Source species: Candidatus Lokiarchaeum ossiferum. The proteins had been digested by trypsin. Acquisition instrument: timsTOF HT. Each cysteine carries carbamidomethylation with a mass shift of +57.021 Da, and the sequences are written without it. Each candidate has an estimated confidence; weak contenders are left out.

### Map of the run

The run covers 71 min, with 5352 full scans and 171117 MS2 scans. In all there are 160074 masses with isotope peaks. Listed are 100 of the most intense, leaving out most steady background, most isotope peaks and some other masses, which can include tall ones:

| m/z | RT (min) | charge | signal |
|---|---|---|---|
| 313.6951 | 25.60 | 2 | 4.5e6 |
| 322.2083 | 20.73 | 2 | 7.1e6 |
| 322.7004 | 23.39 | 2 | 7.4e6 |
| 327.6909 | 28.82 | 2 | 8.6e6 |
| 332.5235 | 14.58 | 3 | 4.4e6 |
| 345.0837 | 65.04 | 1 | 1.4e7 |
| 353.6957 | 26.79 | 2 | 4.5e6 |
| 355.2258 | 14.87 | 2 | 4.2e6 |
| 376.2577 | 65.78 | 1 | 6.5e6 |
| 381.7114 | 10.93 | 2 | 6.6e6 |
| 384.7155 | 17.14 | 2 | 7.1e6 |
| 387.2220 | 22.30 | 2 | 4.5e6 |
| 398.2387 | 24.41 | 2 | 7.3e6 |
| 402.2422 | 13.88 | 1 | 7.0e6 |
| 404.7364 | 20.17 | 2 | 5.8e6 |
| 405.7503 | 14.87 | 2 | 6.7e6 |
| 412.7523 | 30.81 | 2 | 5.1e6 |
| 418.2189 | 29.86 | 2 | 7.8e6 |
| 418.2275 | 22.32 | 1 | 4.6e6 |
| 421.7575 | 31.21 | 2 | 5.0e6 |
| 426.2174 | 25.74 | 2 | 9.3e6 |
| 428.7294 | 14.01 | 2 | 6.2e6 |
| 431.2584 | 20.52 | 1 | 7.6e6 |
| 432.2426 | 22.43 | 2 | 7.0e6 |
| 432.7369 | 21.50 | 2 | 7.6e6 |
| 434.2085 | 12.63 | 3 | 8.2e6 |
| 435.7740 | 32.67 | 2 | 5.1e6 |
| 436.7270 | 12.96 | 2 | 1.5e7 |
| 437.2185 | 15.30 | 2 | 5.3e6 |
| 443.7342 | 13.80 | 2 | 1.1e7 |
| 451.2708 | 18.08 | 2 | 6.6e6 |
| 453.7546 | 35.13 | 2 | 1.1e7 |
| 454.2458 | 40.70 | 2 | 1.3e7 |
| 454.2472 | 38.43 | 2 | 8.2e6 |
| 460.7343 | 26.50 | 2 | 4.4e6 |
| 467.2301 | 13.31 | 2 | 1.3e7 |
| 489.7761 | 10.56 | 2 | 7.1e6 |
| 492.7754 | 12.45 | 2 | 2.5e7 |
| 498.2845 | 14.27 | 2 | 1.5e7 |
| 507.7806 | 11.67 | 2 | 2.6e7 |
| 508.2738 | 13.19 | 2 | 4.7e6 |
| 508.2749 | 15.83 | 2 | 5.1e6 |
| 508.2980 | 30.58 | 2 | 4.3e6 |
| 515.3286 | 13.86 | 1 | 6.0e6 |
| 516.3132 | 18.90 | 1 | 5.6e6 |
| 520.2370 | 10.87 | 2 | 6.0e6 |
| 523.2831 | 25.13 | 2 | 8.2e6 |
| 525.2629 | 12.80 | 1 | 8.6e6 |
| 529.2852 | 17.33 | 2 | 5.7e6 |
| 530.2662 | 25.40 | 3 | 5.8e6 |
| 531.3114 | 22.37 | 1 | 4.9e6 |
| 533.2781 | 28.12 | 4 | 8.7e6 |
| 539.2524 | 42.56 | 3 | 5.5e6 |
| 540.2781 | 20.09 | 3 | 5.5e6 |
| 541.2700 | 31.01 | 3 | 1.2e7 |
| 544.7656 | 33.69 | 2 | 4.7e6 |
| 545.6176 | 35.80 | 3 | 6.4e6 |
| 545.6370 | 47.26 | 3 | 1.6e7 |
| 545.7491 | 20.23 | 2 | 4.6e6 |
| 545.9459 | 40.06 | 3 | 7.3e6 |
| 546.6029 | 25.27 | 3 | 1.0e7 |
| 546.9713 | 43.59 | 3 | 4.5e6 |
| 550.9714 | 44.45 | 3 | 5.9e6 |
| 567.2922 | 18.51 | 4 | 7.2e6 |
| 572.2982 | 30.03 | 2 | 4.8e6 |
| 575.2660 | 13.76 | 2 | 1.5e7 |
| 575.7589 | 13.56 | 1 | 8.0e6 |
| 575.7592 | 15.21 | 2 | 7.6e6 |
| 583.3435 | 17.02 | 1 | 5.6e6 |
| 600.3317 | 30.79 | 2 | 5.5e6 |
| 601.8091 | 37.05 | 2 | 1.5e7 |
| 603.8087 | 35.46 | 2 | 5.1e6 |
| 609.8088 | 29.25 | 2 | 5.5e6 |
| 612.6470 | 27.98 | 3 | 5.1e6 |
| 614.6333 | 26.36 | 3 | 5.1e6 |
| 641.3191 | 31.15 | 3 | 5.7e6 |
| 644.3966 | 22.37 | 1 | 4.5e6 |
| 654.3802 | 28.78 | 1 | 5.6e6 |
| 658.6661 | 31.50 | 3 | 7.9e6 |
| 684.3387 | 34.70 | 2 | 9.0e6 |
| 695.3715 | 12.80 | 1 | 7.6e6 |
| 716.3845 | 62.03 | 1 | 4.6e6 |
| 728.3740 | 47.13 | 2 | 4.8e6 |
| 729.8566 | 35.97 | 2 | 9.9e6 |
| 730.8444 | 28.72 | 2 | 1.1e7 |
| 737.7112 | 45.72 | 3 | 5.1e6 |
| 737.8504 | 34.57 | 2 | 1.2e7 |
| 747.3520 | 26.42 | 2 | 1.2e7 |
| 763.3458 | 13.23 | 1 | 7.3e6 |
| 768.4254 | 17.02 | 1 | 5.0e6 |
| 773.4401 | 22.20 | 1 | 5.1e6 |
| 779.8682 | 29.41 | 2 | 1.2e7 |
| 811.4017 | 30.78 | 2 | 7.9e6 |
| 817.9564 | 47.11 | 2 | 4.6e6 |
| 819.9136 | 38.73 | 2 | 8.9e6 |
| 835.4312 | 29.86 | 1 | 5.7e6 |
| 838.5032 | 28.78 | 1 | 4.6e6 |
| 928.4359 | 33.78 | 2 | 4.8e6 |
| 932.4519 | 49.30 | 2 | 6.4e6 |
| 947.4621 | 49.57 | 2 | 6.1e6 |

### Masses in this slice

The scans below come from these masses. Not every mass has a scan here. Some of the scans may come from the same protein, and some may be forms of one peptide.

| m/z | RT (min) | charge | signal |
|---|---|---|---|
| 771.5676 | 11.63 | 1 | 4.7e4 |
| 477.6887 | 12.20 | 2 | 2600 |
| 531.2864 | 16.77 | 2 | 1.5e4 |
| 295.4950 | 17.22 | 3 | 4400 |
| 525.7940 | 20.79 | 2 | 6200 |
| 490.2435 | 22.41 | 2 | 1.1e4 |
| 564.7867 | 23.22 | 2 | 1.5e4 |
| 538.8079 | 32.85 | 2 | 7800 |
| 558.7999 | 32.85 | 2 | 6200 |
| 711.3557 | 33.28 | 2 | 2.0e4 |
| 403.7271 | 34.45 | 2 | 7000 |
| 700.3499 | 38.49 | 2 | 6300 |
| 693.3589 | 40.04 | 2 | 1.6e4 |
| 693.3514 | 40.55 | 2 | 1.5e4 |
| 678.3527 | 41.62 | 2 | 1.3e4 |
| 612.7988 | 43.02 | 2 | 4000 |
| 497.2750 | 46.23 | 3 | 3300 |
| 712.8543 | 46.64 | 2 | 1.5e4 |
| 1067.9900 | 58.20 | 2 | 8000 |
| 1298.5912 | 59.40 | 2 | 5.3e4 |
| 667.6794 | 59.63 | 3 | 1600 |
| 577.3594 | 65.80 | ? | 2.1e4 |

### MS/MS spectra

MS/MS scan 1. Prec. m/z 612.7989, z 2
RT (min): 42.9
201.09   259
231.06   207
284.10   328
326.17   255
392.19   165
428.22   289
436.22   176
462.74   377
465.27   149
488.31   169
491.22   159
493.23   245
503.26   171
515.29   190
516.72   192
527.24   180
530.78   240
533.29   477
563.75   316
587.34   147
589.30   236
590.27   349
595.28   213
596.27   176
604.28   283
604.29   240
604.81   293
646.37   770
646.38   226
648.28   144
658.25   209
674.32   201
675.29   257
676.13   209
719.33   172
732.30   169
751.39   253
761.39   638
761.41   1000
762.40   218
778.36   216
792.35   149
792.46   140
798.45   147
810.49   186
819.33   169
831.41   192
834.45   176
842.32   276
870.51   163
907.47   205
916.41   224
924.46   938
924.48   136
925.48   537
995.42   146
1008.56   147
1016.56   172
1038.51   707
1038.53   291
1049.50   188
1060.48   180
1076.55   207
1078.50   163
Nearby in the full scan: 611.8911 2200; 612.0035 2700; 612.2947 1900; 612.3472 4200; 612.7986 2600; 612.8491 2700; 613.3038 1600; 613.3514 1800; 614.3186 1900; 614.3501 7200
Assignments: 533.29: y5 | 646.38: y6 +L | 761.41: y7 +D | 924.46: y8 +Y | 462.74: y8 2+ | 1038.51: y9 +N | 1078.50: b9 | 515.29: y5-H2O | 907.47: y8-NH3 | 284.10: b2-NH3 | 675.29: b5-NH3 | 732.30: b6-NH3 | 819.33: b7-NH3 | 1060.48: b9-H2O | 604.29: p-NH3 2+
Interpretation: WNYDLGSIEK (very high)

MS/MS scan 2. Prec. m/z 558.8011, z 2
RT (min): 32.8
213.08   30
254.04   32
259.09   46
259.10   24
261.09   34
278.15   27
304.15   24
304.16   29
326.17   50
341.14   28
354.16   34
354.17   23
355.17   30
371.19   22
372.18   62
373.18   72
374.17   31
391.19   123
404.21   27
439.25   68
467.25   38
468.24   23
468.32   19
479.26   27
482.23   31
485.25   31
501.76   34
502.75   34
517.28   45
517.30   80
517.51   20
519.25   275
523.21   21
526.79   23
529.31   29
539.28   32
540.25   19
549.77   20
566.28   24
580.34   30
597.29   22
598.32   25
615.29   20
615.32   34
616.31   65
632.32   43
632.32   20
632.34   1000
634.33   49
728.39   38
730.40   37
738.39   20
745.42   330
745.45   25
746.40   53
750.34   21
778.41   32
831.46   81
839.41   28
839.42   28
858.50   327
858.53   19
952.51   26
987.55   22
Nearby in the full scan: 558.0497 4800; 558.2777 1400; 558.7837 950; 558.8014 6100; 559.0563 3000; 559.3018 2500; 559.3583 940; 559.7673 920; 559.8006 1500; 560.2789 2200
Assignments: 304.16: y2 +ER | 391.19: y3 +S | 519.25: y4 +Q | 632.34: y5 +L | 745.42: y6 +I | 858.50: y7 +L | 987.55: y8 +E | 259.09: b2 +EE | 372.18: b3 +L | 373.18: y3-H2O | 374.17: y3-NH3 | 728.39: y6-NH3 | 354.17: b3-H2O | 467.25: b4-H2O | 580.34: b5-H2O | 468.32: int LILQ
Interpretation: EELILQSER (very high)

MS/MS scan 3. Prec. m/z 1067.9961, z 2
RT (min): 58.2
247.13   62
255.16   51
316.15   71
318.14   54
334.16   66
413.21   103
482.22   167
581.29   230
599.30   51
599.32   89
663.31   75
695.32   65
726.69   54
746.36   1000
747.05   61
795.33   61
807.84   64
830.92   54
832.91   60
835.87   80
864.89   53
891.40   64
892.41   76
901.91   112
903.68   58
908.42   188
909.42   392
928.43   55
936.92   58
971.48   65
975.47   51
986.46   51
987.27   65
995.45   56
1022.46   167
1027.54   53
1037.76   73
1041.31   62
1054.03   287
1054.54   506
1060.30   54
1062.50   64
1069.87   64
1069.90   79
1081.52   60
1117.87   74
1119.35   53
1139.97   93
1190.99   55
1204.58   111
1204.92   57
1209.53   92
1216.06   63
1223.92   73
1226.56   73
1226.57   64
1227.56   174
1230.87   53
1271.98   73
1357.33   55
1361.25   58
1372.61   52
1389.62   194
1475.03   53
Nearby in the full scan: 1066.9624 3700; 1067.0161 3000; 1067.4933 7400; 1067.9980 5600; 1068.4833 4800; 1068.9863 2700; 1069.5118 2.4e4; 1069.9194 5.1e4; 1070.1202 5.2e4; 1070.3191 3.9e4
Assignments: 247.13: y2 +VE | 334.16: y3 +S | 746.36: y7 | 909.42: y8 +Y | 1227.56: y11 +NGF | 908.42: b8 | 1022.46: b9 +N | 1226.56: b11 +GF | 1389.62: b12 +Y | 316.15: y3-H2O | 1209.53: b11-NH3 | 599.30: int PSDISV
Interpretation: SVSLTCM[Oxidation]INGFYPSDISVE (high)

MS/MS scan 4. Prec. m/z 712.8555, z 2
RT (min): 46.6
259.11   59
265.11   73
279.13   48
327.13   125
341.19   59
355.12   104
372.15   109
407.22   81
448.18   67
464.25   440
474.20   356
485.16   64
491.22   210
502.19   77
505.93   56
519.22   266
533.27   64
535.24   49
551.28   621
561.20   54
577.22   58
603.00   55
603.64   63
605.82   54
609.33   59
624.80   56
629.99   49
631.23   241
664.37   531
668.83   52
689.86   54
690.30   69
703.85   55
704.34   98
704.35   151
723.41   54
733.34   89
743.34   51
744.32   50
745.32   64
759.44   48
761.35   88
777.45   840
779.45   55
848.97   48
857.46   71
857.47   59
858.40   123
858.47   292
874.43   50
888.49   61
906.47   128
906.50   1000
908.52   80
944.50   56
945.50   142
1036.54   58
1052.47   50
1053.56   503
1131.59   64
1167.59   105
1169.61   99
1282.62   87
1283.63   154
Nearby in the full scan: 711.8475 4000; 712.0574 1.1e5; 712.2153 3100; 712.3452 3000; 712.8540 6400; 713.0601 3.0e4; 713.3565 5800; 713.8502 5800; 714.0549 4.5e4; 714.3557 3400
Assignments: 464.25: y4 | 551.28: y5 +S | 664.37: y6 +L | 777.45: y7 +L | 906.50: y8 +E | 1053.56: y9 +F | 1167.59: y10 +N | 1282.62: y11 +D | 372.15: b4 | 519.22: b5 +F | 761.35: b7 +EL | 874.43: b8 +L | 533.27: y5-H2O | 759.44: y7-H2O | 888.49: y8-H2O | 1036.54: y9-NH3 | 668.83: y12-NH3 2+ | 355.12: b4-NH3 | 502.19: b5-NH3 | 631.23: b6-NH3 | 743.34: b7-H2O | 744.32: b7-NH3 | 491.22: a5 | 703.85: p-H2O 2+ | 704.34: p-NH3 2+
Interpretation: AADNFELLSGPYK (very high)

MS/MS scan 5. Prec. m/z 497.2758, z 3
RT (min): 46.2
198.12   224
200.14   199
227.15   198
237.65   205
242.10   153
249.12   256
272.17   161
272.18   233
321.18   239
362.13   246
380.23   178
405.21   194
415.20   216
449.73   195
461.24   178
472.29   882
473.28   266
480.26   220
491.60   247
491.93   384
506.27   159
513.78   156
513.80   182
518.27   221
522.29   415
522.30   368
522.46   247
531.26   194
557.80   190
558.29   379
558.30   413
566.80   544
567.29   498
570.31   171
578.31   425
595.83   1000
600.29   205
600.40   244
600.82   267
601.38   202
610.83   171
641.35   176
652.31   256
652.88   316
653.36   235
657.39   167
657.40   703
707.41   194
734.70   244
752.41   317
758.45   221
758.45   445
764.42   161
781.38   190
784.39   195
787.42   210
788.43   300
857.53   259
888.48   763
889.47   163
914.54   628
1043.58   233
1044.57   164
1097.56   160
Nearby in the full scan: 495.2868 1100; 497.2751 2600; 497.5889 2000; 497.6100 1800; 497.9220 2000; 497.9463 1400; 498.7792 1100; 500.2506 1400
Assignments: 472.29: y4 | 657.40: y6 +GK | 758.45: y7 +T | 857.53: y8 +V | 914.54: y9 +G | 1043.58: y10 +E | 522.30: y10 2+ | 595.83: y11 2+ +F | 558.30: b10 2+ | 513.78: y10-NH3 2+ | 1097.56: b10-H2O | 272.18: a2 | 491.60: p-NH3 3+ | 491.93: p-NH3 3+ 13C
Interpretation: WIFEGVTGKPLSR (very high)

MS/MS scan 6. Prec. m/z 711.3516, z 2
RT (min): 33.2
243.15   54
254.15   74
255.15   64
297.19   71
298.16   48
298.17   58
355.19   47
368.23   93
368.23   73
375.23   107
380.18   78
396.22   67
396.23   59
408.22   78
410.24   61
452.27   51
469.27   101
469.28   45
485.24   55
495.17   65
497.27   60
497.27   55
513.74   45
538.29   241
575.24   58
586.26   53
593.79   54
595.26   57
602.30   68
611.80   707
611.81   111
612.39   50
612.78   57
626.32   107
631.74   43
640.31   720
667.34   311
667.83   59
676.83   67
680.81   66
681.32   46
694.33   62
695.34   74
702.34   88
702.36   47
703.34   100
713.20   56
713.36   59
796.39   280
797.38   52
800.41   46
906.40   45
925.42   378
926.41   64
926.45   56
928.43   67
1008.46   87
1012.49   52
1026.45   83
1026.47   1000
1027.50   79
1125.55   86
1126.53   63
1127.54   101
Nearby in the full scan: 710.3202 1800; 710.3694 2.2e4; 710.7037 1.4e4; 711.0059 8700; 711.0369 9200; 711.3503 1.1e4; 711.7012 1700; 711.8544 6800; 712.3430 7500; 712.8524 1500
Assignments: 375.23: y3 +LSR | 538.29: y4 +Y | 667.34: y5 +E | 796.39: y6 +E | 925.42: y7 +E | 1026.47: y8 +T | 513.74: y8 2+ | 1125.55: y9 +V | 611.80: y10 2+ +P | 640.31: y11 2+ +G | 396.22: b5 | 497.27: b6 +T | 626.32: b7 +E | 1008.46: y8-H2O | 368.23: a5 | 469.27: a6 | 702.34: p-H2O 2+ | 254.15: int GPV | 298.17: int PVT
Interpretation: AAGPVTEEEYLSR (very high)

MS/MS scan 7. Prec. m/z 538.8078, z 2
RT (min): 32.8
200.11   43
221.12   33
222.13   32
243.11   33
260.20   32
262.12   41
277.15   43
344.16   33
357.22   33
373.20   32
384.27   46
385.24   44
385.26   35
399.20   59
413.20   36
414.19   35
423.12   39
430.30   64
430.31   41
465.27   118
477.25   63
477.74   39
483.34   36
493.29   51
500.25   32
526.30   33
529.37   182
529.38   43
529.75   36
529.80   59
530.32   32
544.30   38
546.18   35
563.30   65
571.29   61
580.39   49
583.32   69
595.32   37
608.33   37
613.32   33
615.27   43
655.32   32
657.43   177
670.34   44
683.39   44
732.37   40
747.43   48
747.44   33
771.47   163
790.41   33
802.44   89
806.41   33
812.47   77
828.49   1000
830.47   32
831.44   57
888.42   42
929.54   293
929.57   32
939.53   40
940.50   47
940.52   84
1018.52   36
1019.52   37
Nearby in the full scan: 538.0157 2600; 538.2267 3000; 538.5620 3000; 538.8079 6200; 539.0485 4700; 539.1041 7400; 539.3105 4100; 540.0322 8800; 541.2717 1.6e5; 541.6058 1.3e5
Assignments: 260.20: y2 +LK | 430.30: y4 +AV | 529.37: y5 +V | 657.43: y6 +Q | 771.47: y7 +N | 828.49: y8 +G | 929.54: y9 +T | 465.27: y9 2+ | 529.80: p-H2O 2+ | 243.11: int NQ | 399.20: int GNQV
Interpretation: FTGNQVAVLK (very high)

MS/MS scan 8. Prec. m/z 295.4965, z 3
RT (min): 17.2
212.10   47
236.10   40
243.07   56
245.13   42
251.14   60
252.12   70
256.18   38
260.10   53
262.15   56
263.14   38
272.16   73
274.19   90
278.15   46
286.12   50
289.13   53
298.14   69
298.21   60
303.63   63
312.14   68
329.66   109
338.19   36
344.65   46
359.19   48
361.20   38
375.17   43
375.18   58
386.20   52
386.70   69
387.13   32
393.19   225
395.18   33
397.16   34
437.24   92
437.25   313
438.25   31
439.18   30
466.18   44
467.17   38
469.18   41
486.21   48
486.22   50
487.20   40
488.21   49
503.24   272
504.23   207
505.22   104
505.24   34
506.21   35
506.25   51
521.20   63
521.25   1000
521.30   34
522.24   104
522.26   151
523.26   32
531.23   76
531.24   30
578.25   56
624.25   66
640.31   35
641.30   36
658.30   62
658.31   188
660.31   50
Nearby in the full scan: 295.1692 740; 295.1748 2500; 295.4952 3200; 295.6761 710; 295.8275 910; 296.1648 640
Assignments: 393.19: y3 +MSR | 521.25: y4 +Q | 658.31: y5 +H | 329.66: y5 2+ | 386.20: y6 2+ +L | 245.13: y2-NH3 | 375.18: y3-H2O | 503.24: y4-H2O | 504.23: y4-NH3 | 252.12: y4-H2O 2+ | 640.31: y5-H2O
Interpretation: LLHQMSR (very high)

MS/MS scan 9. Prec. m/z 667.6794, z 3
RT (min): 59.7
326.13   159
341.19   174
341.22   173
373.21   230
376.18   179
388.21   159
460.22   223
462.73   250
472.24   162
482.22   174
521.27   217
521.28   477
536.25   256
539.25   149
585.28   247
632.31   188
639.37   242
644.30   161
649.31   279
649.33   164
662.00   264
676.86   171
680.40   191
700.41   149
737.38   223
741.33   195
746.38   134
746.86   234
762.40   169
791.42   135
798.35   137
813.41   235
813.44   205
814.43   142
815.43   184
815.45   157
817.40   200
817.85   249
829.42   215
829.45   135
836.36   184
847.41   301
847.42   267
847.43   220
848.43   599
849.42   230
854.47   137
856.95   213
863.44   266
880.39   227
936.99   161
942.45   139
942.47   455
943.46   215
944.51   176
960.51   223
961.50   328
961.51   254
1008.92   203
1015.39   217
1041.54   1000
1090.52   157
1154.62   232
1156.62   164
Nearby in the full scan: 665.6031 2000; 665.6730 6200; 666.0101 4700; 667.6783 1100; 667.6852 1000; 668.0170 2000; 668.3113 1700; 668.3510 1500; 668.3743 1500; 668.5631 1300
Assignments: 341.19: y3 +HGK | 472.24: y4 +M | 813.44: y7 +DLI | 942.47: y8 +E | 1041.54: y9 +V | 521.27: y9 2+ | 1154.62: y10 +I | 676.86: y12 2+ +PT | 936.99: y16 2+ | 649.31: b5 | 746.38: b6 +P | 847.42: b7 +T | 960.51: b8 +I | 462.73: y8-H2O 2+ | 829.42: b7-H2O | 521.28: b9-H2O 2+ | 662.00: p-NH3 3+ | 961.51: b8 13C
Interpretation: KYELDPTIVEDLIMHGK (very high)

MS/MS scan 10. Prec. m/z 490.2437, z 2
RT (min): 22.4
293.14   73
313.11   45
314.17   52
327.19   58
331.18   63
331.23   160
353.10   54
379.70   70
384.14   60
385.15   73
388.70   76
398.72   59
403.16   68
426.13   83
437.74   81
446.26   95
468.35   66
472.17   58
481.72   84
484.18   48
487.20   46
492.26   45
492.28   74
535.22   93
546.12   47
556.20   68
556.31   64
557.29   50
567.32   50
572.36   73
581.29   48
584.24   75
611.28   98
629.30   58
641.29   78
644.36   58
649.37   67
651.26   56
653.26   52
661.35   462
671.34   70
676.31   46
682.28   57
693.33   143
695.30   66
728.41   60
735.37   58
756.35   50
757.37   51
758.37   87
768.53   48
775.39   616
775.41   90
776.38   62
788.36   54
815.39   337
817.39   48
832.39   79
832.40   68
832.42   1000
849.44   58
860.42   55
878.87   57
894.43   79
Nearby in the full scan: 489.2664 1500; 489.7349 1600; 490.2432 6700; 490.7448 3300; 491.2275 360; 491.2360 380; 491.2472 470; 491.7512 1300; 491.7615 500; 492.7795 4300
Assignments: 331.23: y3 +ALK | 446.26: y4 +D | 661.35: y6 +SQ | 331.18: y6 2+ | 775.39: y7 +N | 832.42: y8 +G | 556.31: y5-H2O | 557.29: y5-NH3 | 757.37: y7-H2O | 758.37: y7-NH3 | 815.39: y8-NH3 | 481.72: p-NH3 2+
Interpretation: FGNSQDALK (very high)

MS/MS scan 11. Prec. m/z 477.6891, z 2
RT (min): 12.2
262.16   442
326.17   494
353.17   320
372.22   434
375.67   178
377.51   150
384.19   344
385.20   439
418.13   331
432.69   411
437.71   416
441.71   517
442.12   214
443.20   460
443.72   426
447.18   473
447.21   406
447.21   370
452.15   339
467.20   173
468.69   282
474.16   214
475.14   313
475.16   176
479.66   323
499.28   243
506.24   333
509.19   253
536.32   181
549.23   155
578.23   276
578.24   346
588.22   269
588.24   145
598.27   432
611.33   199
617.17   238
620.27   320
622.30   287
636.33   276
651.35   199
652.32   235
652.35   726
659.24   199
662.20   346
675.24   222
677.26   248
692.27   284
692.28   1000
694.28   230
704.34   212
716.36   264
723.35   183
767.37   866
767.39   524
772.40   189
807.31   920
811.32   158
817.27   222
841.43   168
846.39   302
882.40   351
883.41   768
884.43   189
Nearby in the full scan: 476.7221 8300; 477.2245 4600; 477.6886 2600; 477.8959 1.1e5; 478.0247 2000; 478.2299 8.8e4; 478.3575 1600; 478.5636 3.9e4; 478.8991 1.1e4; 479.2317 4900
Assignments: 578.24: y4 | 692.28: y5 +N | 807.31: y6 +D | 675.24: y5-NH3 | 474.16: b4-H2O | 475.14: b4-NH3 | 468.69: p-H2O 2+
Interpretation: FDNDQCR (high)

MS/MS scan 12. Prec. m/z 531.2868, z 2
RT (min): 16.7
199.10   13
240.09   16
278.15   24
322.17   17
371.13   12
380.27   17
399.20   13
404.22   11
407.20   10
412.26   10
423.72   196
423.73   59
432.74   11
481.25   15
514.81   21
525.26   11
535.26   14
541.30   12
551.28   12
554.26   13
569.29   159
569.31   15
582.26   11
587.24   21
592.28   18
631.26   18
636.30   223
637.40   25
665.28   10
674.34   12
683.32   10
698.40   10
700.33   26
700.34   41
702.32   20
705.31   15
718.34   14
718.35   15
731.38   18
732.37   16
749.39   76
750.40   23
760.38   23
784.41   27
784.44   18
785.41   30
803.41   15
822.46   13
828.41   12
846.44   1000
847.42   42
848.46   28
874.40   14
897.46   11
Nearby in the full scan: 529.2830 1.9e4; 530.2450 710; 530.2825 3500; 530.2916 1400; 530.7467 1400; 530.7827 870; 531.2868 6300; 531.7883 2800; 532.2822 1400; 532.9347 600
Assignments: 278.15: y2 +MK | 407.20: y3 +E | 535.26: y4 +Q | 636.30: y5 +T | 749.39: y6 +I | 846.44: y7 +P | 423.72: y7 2+ | 784.41: b7 | 731.38: y6-H2O | 732.37: y6-NH3 | 897.46: b8-H2O | 569.29: int PITQE | 700.33: int PITQEM
Interpretation: SKPITQEMK (very high)

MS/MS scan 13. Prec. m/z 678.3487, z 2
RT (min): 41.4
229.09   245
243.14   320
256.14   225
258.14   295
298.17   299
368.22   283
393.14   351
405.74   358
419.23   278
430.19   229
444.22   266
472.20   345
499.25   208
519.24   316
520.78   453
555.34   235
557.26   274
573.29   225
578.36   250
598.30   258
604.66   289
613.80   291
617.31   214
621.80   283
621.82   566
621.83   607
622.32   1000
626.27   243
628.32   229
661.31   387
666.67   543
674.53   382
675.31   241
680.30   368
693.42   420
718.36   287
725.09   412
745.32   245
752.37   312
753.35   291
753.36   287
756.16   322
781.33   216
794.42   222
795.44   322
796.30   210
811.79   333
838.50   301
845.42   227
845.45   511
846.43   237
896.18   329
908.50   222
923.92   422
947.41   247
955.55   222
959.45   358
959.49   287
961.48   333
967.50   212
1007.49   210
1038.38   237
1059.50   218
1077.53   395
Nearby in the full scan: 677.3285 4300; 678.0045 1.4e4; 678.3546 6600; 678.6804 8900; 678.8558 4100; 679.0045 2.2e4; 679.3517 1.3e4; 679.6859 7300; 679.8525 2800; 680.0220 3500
Assignments: 419.23: y4 | 617.31: y6 +TP | 845.45: y8 +DI | 959.49: y9 +N | 573.29: y10 2+ +W | 621.82: y11 2+ +P | 499.25: y5-NH3 | 1077.53: b10-H2O
Interpretation: LPWNDITPASNK (high)

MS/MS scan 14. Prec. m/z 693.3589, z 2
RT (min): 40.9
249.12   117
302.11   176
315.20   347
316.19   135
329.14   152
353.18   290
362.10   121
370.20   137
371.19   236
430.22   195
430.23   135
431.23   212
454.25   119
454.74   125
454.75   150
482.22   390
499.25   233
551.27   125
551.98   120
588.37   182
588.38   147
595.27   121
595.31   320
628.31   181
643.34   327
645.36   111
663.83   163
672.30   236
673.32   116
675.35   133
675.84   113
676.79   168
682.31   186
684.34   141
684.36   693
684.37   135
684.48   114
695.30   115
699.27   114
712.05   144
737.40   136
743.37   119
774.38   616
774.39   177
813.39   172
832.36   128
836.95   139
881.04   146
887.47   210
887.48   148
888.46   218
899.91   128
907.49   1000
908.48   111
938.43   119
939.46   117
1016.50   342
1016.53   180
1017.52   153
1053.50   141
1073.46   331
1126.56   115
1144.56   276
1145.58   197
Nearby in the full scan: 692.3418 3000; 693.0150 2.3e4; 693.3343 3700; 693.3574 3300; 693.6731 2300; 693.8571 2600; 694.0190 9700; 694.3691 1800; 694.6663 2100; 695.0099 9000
Assignments: 315.20: y3 +PAK | 430.23: y4 +D | 643.34: y6 +NV | 774.38: y7 +M | 887.47: y8 +L | 1016.50: y9 +E | 1144.56: y10 +Q | 499.25: b4 | 743.37: b6 +LM | 1126.56: y10-H2O | 353.18: b3-NH3 | 482.22: b4-NH3 | 595.31: b5-NH3 | 939.46: b8-NH3 | 1053.50: b9-H2O | 684.36: p-H2O 2+ | 329.14: int NVD | 371.19: int LQE
Interpretation: QLQELMNVDPAK (very high)

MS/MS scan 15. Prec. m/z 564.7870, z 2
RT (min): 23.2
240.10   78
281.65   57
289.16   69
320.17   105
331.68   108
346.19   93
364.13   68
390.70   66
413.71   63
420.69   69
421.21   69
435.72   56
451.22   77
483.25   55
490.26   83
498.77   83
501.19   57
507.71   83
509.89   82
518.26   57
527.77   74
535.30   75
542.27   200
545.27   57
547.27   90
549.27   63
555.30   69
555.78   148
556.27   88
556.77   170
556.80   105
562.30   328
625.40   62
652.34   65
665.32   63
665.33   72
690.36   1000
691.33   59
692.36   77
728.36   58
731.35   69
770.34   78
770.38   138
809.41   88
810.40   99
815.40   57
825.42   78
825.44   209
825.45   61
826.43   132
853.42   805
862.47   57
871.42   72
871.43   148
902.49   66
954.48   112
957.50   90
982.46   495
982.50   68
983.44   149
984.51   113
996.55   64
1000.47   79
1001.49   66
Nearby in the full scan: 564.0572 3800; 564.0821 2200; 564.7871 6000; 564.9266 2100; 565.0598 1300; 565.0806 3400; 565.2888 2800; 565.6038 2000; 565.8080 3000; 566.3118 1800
Assignments: 809.41: y6 | 483.25: y7 2+ +R | 320.17: b2 +YR | 562.30: b4 +LE | 281.65: b4 2+ | 690.36: b5 +Q | 853.42: b6 +Y | 982.46: b7 +E | 421.21: y3-H2O | 549.27: y4-H2O | 545.27: b4-NH3 | 825.42: a6 | 555.78: p-H2O 2+ | 556.27: p-NH3 2+
Interpretation: YRLEQYEK (very high)

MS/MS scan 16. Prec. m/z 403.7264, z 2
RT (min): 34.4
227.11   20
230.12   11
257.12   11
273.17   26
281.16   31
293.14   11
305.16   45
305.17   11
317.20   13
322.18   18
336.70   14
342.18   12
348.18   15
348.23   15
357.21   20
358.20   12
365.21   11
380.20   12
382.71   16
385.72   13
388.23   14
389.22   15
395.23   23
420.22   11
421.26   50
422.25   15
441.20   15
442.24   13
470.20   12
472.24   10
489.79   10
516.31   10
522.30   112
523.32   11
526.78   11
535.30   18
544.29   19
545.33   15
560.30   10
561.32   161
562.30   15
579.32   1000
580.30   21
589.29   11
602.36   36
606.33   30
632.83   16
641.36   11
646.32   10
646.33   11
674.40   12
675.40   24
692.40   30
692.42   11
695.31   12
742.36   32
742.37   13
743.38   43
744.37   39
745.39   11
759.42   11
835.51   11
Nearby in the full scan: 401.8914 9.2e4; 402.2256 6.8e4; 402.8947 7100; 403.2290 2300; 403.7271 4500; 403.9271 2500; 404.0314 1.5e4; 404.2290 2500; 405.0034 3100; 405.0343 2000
Assignments: 421.26: y3 +VFR | 522.30: y4 +T | 579.32: y5 +G | 692.40: y6 +I | 305.16: y2-NH3 | 561.32: y5-H2O | 562.30: y5-NH3 | 281.16: y5-H2O 2+ | 674.40: y6-H2O
Interpretation: GGIGTVFR (very high)

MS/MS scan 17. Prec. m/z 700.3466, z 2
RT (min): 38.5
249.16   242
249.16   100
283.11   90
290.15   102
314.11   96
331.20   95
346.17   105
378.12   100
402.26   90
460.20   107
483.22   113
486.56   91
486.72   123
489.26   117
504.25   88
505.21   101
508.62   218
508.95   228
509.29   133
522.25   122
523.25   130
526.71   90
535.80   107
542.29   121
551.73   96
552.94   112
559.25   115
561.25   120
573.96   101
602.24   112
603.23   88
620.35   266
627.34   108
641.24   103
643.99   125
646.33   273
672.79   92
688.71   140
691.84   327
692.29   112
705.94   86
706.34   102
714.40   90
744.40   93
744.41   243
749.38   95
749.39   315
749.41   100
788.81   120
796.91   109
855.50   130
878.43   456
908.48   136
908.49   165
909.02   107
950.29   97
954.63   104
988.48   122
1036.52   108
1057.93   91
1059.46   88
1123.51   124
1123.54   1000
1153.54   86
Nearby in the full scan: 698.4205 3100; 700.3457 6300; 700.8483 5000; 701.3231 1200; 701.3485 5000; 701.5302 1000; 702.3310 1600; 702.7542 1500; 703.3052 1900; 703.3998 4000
Assignments: 620.35: y5 | 749.39: y6 +E | 878.43: y7 +E | 1036.52: y9 +SA | 1123.54: y10 +S | 522.25: b5 | 346.17: b3-H2O | 504.25: b5-H2O | 249.16: a2 | 691.84: p-NH3 2+
Interpretation: YISSAEEGFQIR (high)

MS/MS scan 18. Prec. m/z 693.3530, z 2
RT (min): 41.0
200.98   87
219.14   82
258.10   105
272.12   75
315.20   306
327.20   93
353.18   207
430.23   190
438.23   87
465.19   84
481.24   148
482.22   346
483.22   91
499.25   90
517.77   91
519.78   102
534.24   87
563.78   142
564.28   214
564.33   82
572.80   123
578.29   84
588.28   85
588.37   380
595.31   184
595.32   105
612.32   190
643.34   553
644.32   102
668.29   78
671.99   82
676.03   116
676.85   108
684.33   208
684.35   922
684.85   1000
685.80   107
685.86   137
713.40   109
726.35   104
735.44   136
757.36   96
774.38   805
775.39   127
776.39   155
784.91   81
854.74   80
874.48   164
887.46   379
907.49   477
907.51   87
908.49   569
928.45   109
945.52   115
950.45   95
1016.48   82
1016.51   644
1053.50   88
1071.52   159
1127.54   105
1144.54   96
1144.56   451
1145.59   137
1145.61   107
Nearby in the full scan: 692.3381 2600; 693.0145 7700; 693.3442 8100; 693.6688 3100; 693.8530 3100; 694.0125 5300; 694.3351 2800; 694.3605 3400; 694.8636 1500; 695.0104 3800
The same precursor as scan 14 and at about the same time. The peaks in common include that scan's b4, y3, y4, y6, y7, y8, y9 and y10.
Assignments: 315.20: y3 +PAK | 430.23: y4 +D | 643.34: y6 +NV | 774.38: y7 +M | 887.46: y8 +L | 1016.51: y9 +E | 1144.56: y10 +Q | 499.25: b4 | 612.32: b5 +L | 1071.52: b9 | 757.36: y7-NH3 | 1127.54: y10-NH3 | 563.78: y10-H2O 2+ | 564.28: y10-NH3 2+ | 353.18: b3-NH3 | 481.24: b4-H2O | 482.22: b4-NH3 | 595.31: b5-NH3 | 726.35: b6-NH3 | 1053.50: b9-H2O | 684.35: p-H2O 2+ | 684.85: p-NH3 2+
Interpretation: QLQELMNVDPAK (very high)

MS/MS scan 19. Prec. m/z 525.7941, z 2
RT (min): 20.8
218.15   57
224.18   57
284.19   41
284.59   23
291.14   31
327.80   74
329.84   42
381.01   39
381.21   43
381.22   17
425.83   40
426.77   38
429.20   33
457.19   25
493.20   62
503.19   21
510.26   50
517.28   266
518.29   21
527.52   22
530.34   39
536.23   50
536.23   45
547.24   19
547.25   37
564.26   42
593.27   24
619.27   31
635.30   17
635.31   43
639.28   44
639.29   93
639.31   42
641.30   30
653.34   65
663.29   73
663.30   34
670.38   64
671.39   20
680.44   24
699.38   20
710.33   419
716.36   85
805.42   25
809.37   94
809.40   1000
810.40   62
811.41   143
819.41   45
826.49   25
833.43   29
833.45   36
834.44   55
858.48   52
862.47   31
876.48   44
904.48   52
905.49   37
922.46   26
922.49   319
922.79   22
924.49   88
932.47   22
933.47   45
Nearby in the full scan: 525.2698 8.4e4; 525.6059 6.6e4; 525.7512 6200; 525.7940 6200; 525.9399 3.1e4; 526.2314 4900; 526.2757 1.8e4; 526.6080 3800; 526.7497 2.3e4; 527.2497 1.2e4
Assignments: 218.15: y2 +AK | 381.21: y3 +Y | 510.26: y4 +E | 639.29: y5 +E | 710.33: y6 +A | 809.40: y7 +V | 922.49: y8 +I | 670.38: b6 | 833.43: b7 +Y | 904.48: b8 +A | 653.34: b6-NH3 | 876.48: a8 | 517.28: p-NH3 2+
Interpretation: KIVAEEYAK (very high)

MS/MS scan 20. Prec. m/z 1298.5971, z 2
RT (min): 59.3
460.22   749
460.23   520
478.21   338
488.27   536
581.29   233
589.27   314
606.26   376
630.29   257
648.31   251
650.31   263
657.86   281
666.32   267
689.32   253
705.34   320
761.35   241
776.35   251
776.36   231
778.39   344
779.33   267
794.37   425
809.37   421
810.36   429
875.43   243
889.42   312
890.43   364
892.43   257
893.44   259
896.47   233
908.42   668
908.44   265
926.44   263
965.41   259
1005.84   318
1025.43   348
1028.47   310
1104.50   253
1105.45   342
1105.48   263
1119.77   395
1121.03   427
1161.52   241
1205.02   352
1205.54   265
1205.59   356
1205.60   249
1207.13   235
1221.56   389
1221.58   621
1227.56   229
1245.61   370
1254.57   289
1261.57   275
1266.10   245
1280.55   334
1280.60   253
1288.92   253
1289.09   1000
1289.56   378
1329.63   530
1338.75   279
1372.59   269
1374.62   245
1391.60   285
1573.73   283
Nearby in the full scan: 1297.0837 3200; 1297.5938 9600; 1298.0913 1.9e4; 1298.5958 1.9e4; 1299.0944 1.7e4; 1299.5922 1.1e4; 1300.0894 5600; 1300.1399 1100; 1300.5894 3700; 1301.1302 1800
Assignments: 1372.59: y11 | 1205.59: b11-NH3 | 1289.09: p-NH3 2+
Interpretation: QIFAKEYGGDLEFM[Oxidation]EDIGMEQK isolated at M+2 (low); alternatively QIFAKEYGGDLEFMEDIGM[Oxidation]EQK isolated at M+2 (very low)

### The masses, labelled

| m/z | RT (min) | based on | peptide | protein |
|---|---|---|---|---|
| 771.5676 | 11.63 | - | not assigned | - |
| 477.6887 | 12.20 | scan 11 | FDNDQCR | Tungsten-containing aldehyde ferredoxin oxidoreductase (A0ABY6HJT9) |
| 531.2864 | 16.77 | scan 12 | SKPITQEMK | Tungsten-containing aldehyde ferredoxin oxidoreductase (A0ABY6HJT9) |
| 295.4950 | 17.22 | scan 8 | LLHQMSR | Tungsten-containing aldehyde ferredoxin oxidoreductase (A0ABY6HJT9) |
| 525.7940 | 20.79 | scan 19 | KIVAEEYAK | NADPH dehydrogenase (A0ABY6I0U1) |
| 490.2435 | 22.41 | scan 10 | FGNSQDALK | Tungsten-containing aldehyde ferredoxin oxidoreductase (A0ABY6HJT9) |
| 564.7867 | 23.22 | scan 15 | YRLEQYEK | Tungsten-containing aldehyde ferredoxin oxidoreductase (A0ABY6HJT9) |
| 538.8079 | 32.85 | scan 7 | FTGNQVAVLK | PhzF family phenazine biosynthesis protein (A0ABY6HVN8) |
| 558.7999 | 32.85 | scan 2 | EELILQSER | Tungsten-containing aldehyde ferredoxin oxidoreductase (A0ABY6HJT9) |
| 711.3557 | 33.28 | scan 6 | AAGPVTEEEYLSR | Tungsten-containing aldehyde ferredoxin oxidoreductase (A0ABY6HJT9) |
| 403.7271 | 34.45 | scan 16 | GGIGTVFR | Tungsten-containing aldehyde ferredoxin oxidoreductase (A0ABY6HJT9) |
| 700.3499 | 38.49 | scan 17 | YISSAEEGFQIR | PhzF family phenazine biosynthesis protein (A0ABY6HVN8) |
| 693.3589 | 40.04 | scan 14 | QLQELMNVDPAK | Tungsten-containing aldehyde ferredoxin oxidoreductase (A0ABY6HJT9) |
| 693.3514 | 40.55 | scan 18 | QLQELMNVDPAK | Tungsten-containing aldehyde ferredoxin oxidoreductase (A0ABY6HJT9) |
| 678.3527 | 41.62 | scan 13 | LPWNDITPASNK | Tungsten-containing aldehyde ferredoxin oxidoreductase (A0ABY6HJT9) |
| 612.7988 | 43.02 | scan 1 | WNYDLGSIEK | Tungsten-containing aldehyde ferredoxin oxidoreductase (A0ABY6HJT9) |
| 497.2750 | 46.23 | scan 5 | WIFEGVTGKPLSR | Tungsten-containing aldehyde ferredoxin oxidoreductase (A0ABY6HJT9) |
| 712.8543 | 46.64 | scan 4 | AADNFELLSGPYK | Tungsten-containing aldehyde ferredoxin oxidoreductase (A0ABY6HJT9) |
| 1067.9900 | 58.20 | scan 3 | SVSLTCM[Oxidation]INGFYPSDISVE | - |
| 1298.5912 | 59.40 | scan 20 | QIFAKEYGGDLEFM[Oxidation]EDIGMEQK isolated at M+2 (only a guess) | Tungsten-containing aldehyde ferredoxin oxidoreductase (A0ABY6HJT9), if the peptide is right |
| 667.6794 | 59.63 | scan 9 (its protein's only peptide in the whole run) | KYELDPTIVEDLIMHGK | gatE (rests on one peptide) |
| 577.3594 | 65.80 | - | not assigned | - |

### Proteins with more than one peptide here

- Scans 1, 2, 4, 5, 6, 8, 10, 11, 12, 13, 14, 15, 16 and 18: 13 peptides of Tungsten-containing aldehyde ferredoxin oxidoreductase (NEF87_000081, A0ABY6HJT9). These scans cover residues 16-25, 43-51, 225-232, 273-279, 343-355, 429-444, 553-564, 583-604, 630-642, 649-660 and 673-680 of its 720 residues. Scan 20 may belong here too.
- Scans 7 and 17: 2 peptides of PhzF family phenazine biosynthesis protein (NEF87_003859, A0ABY6HVN8). These scans cover residues 15-24 and 233-244 of its 285 residues.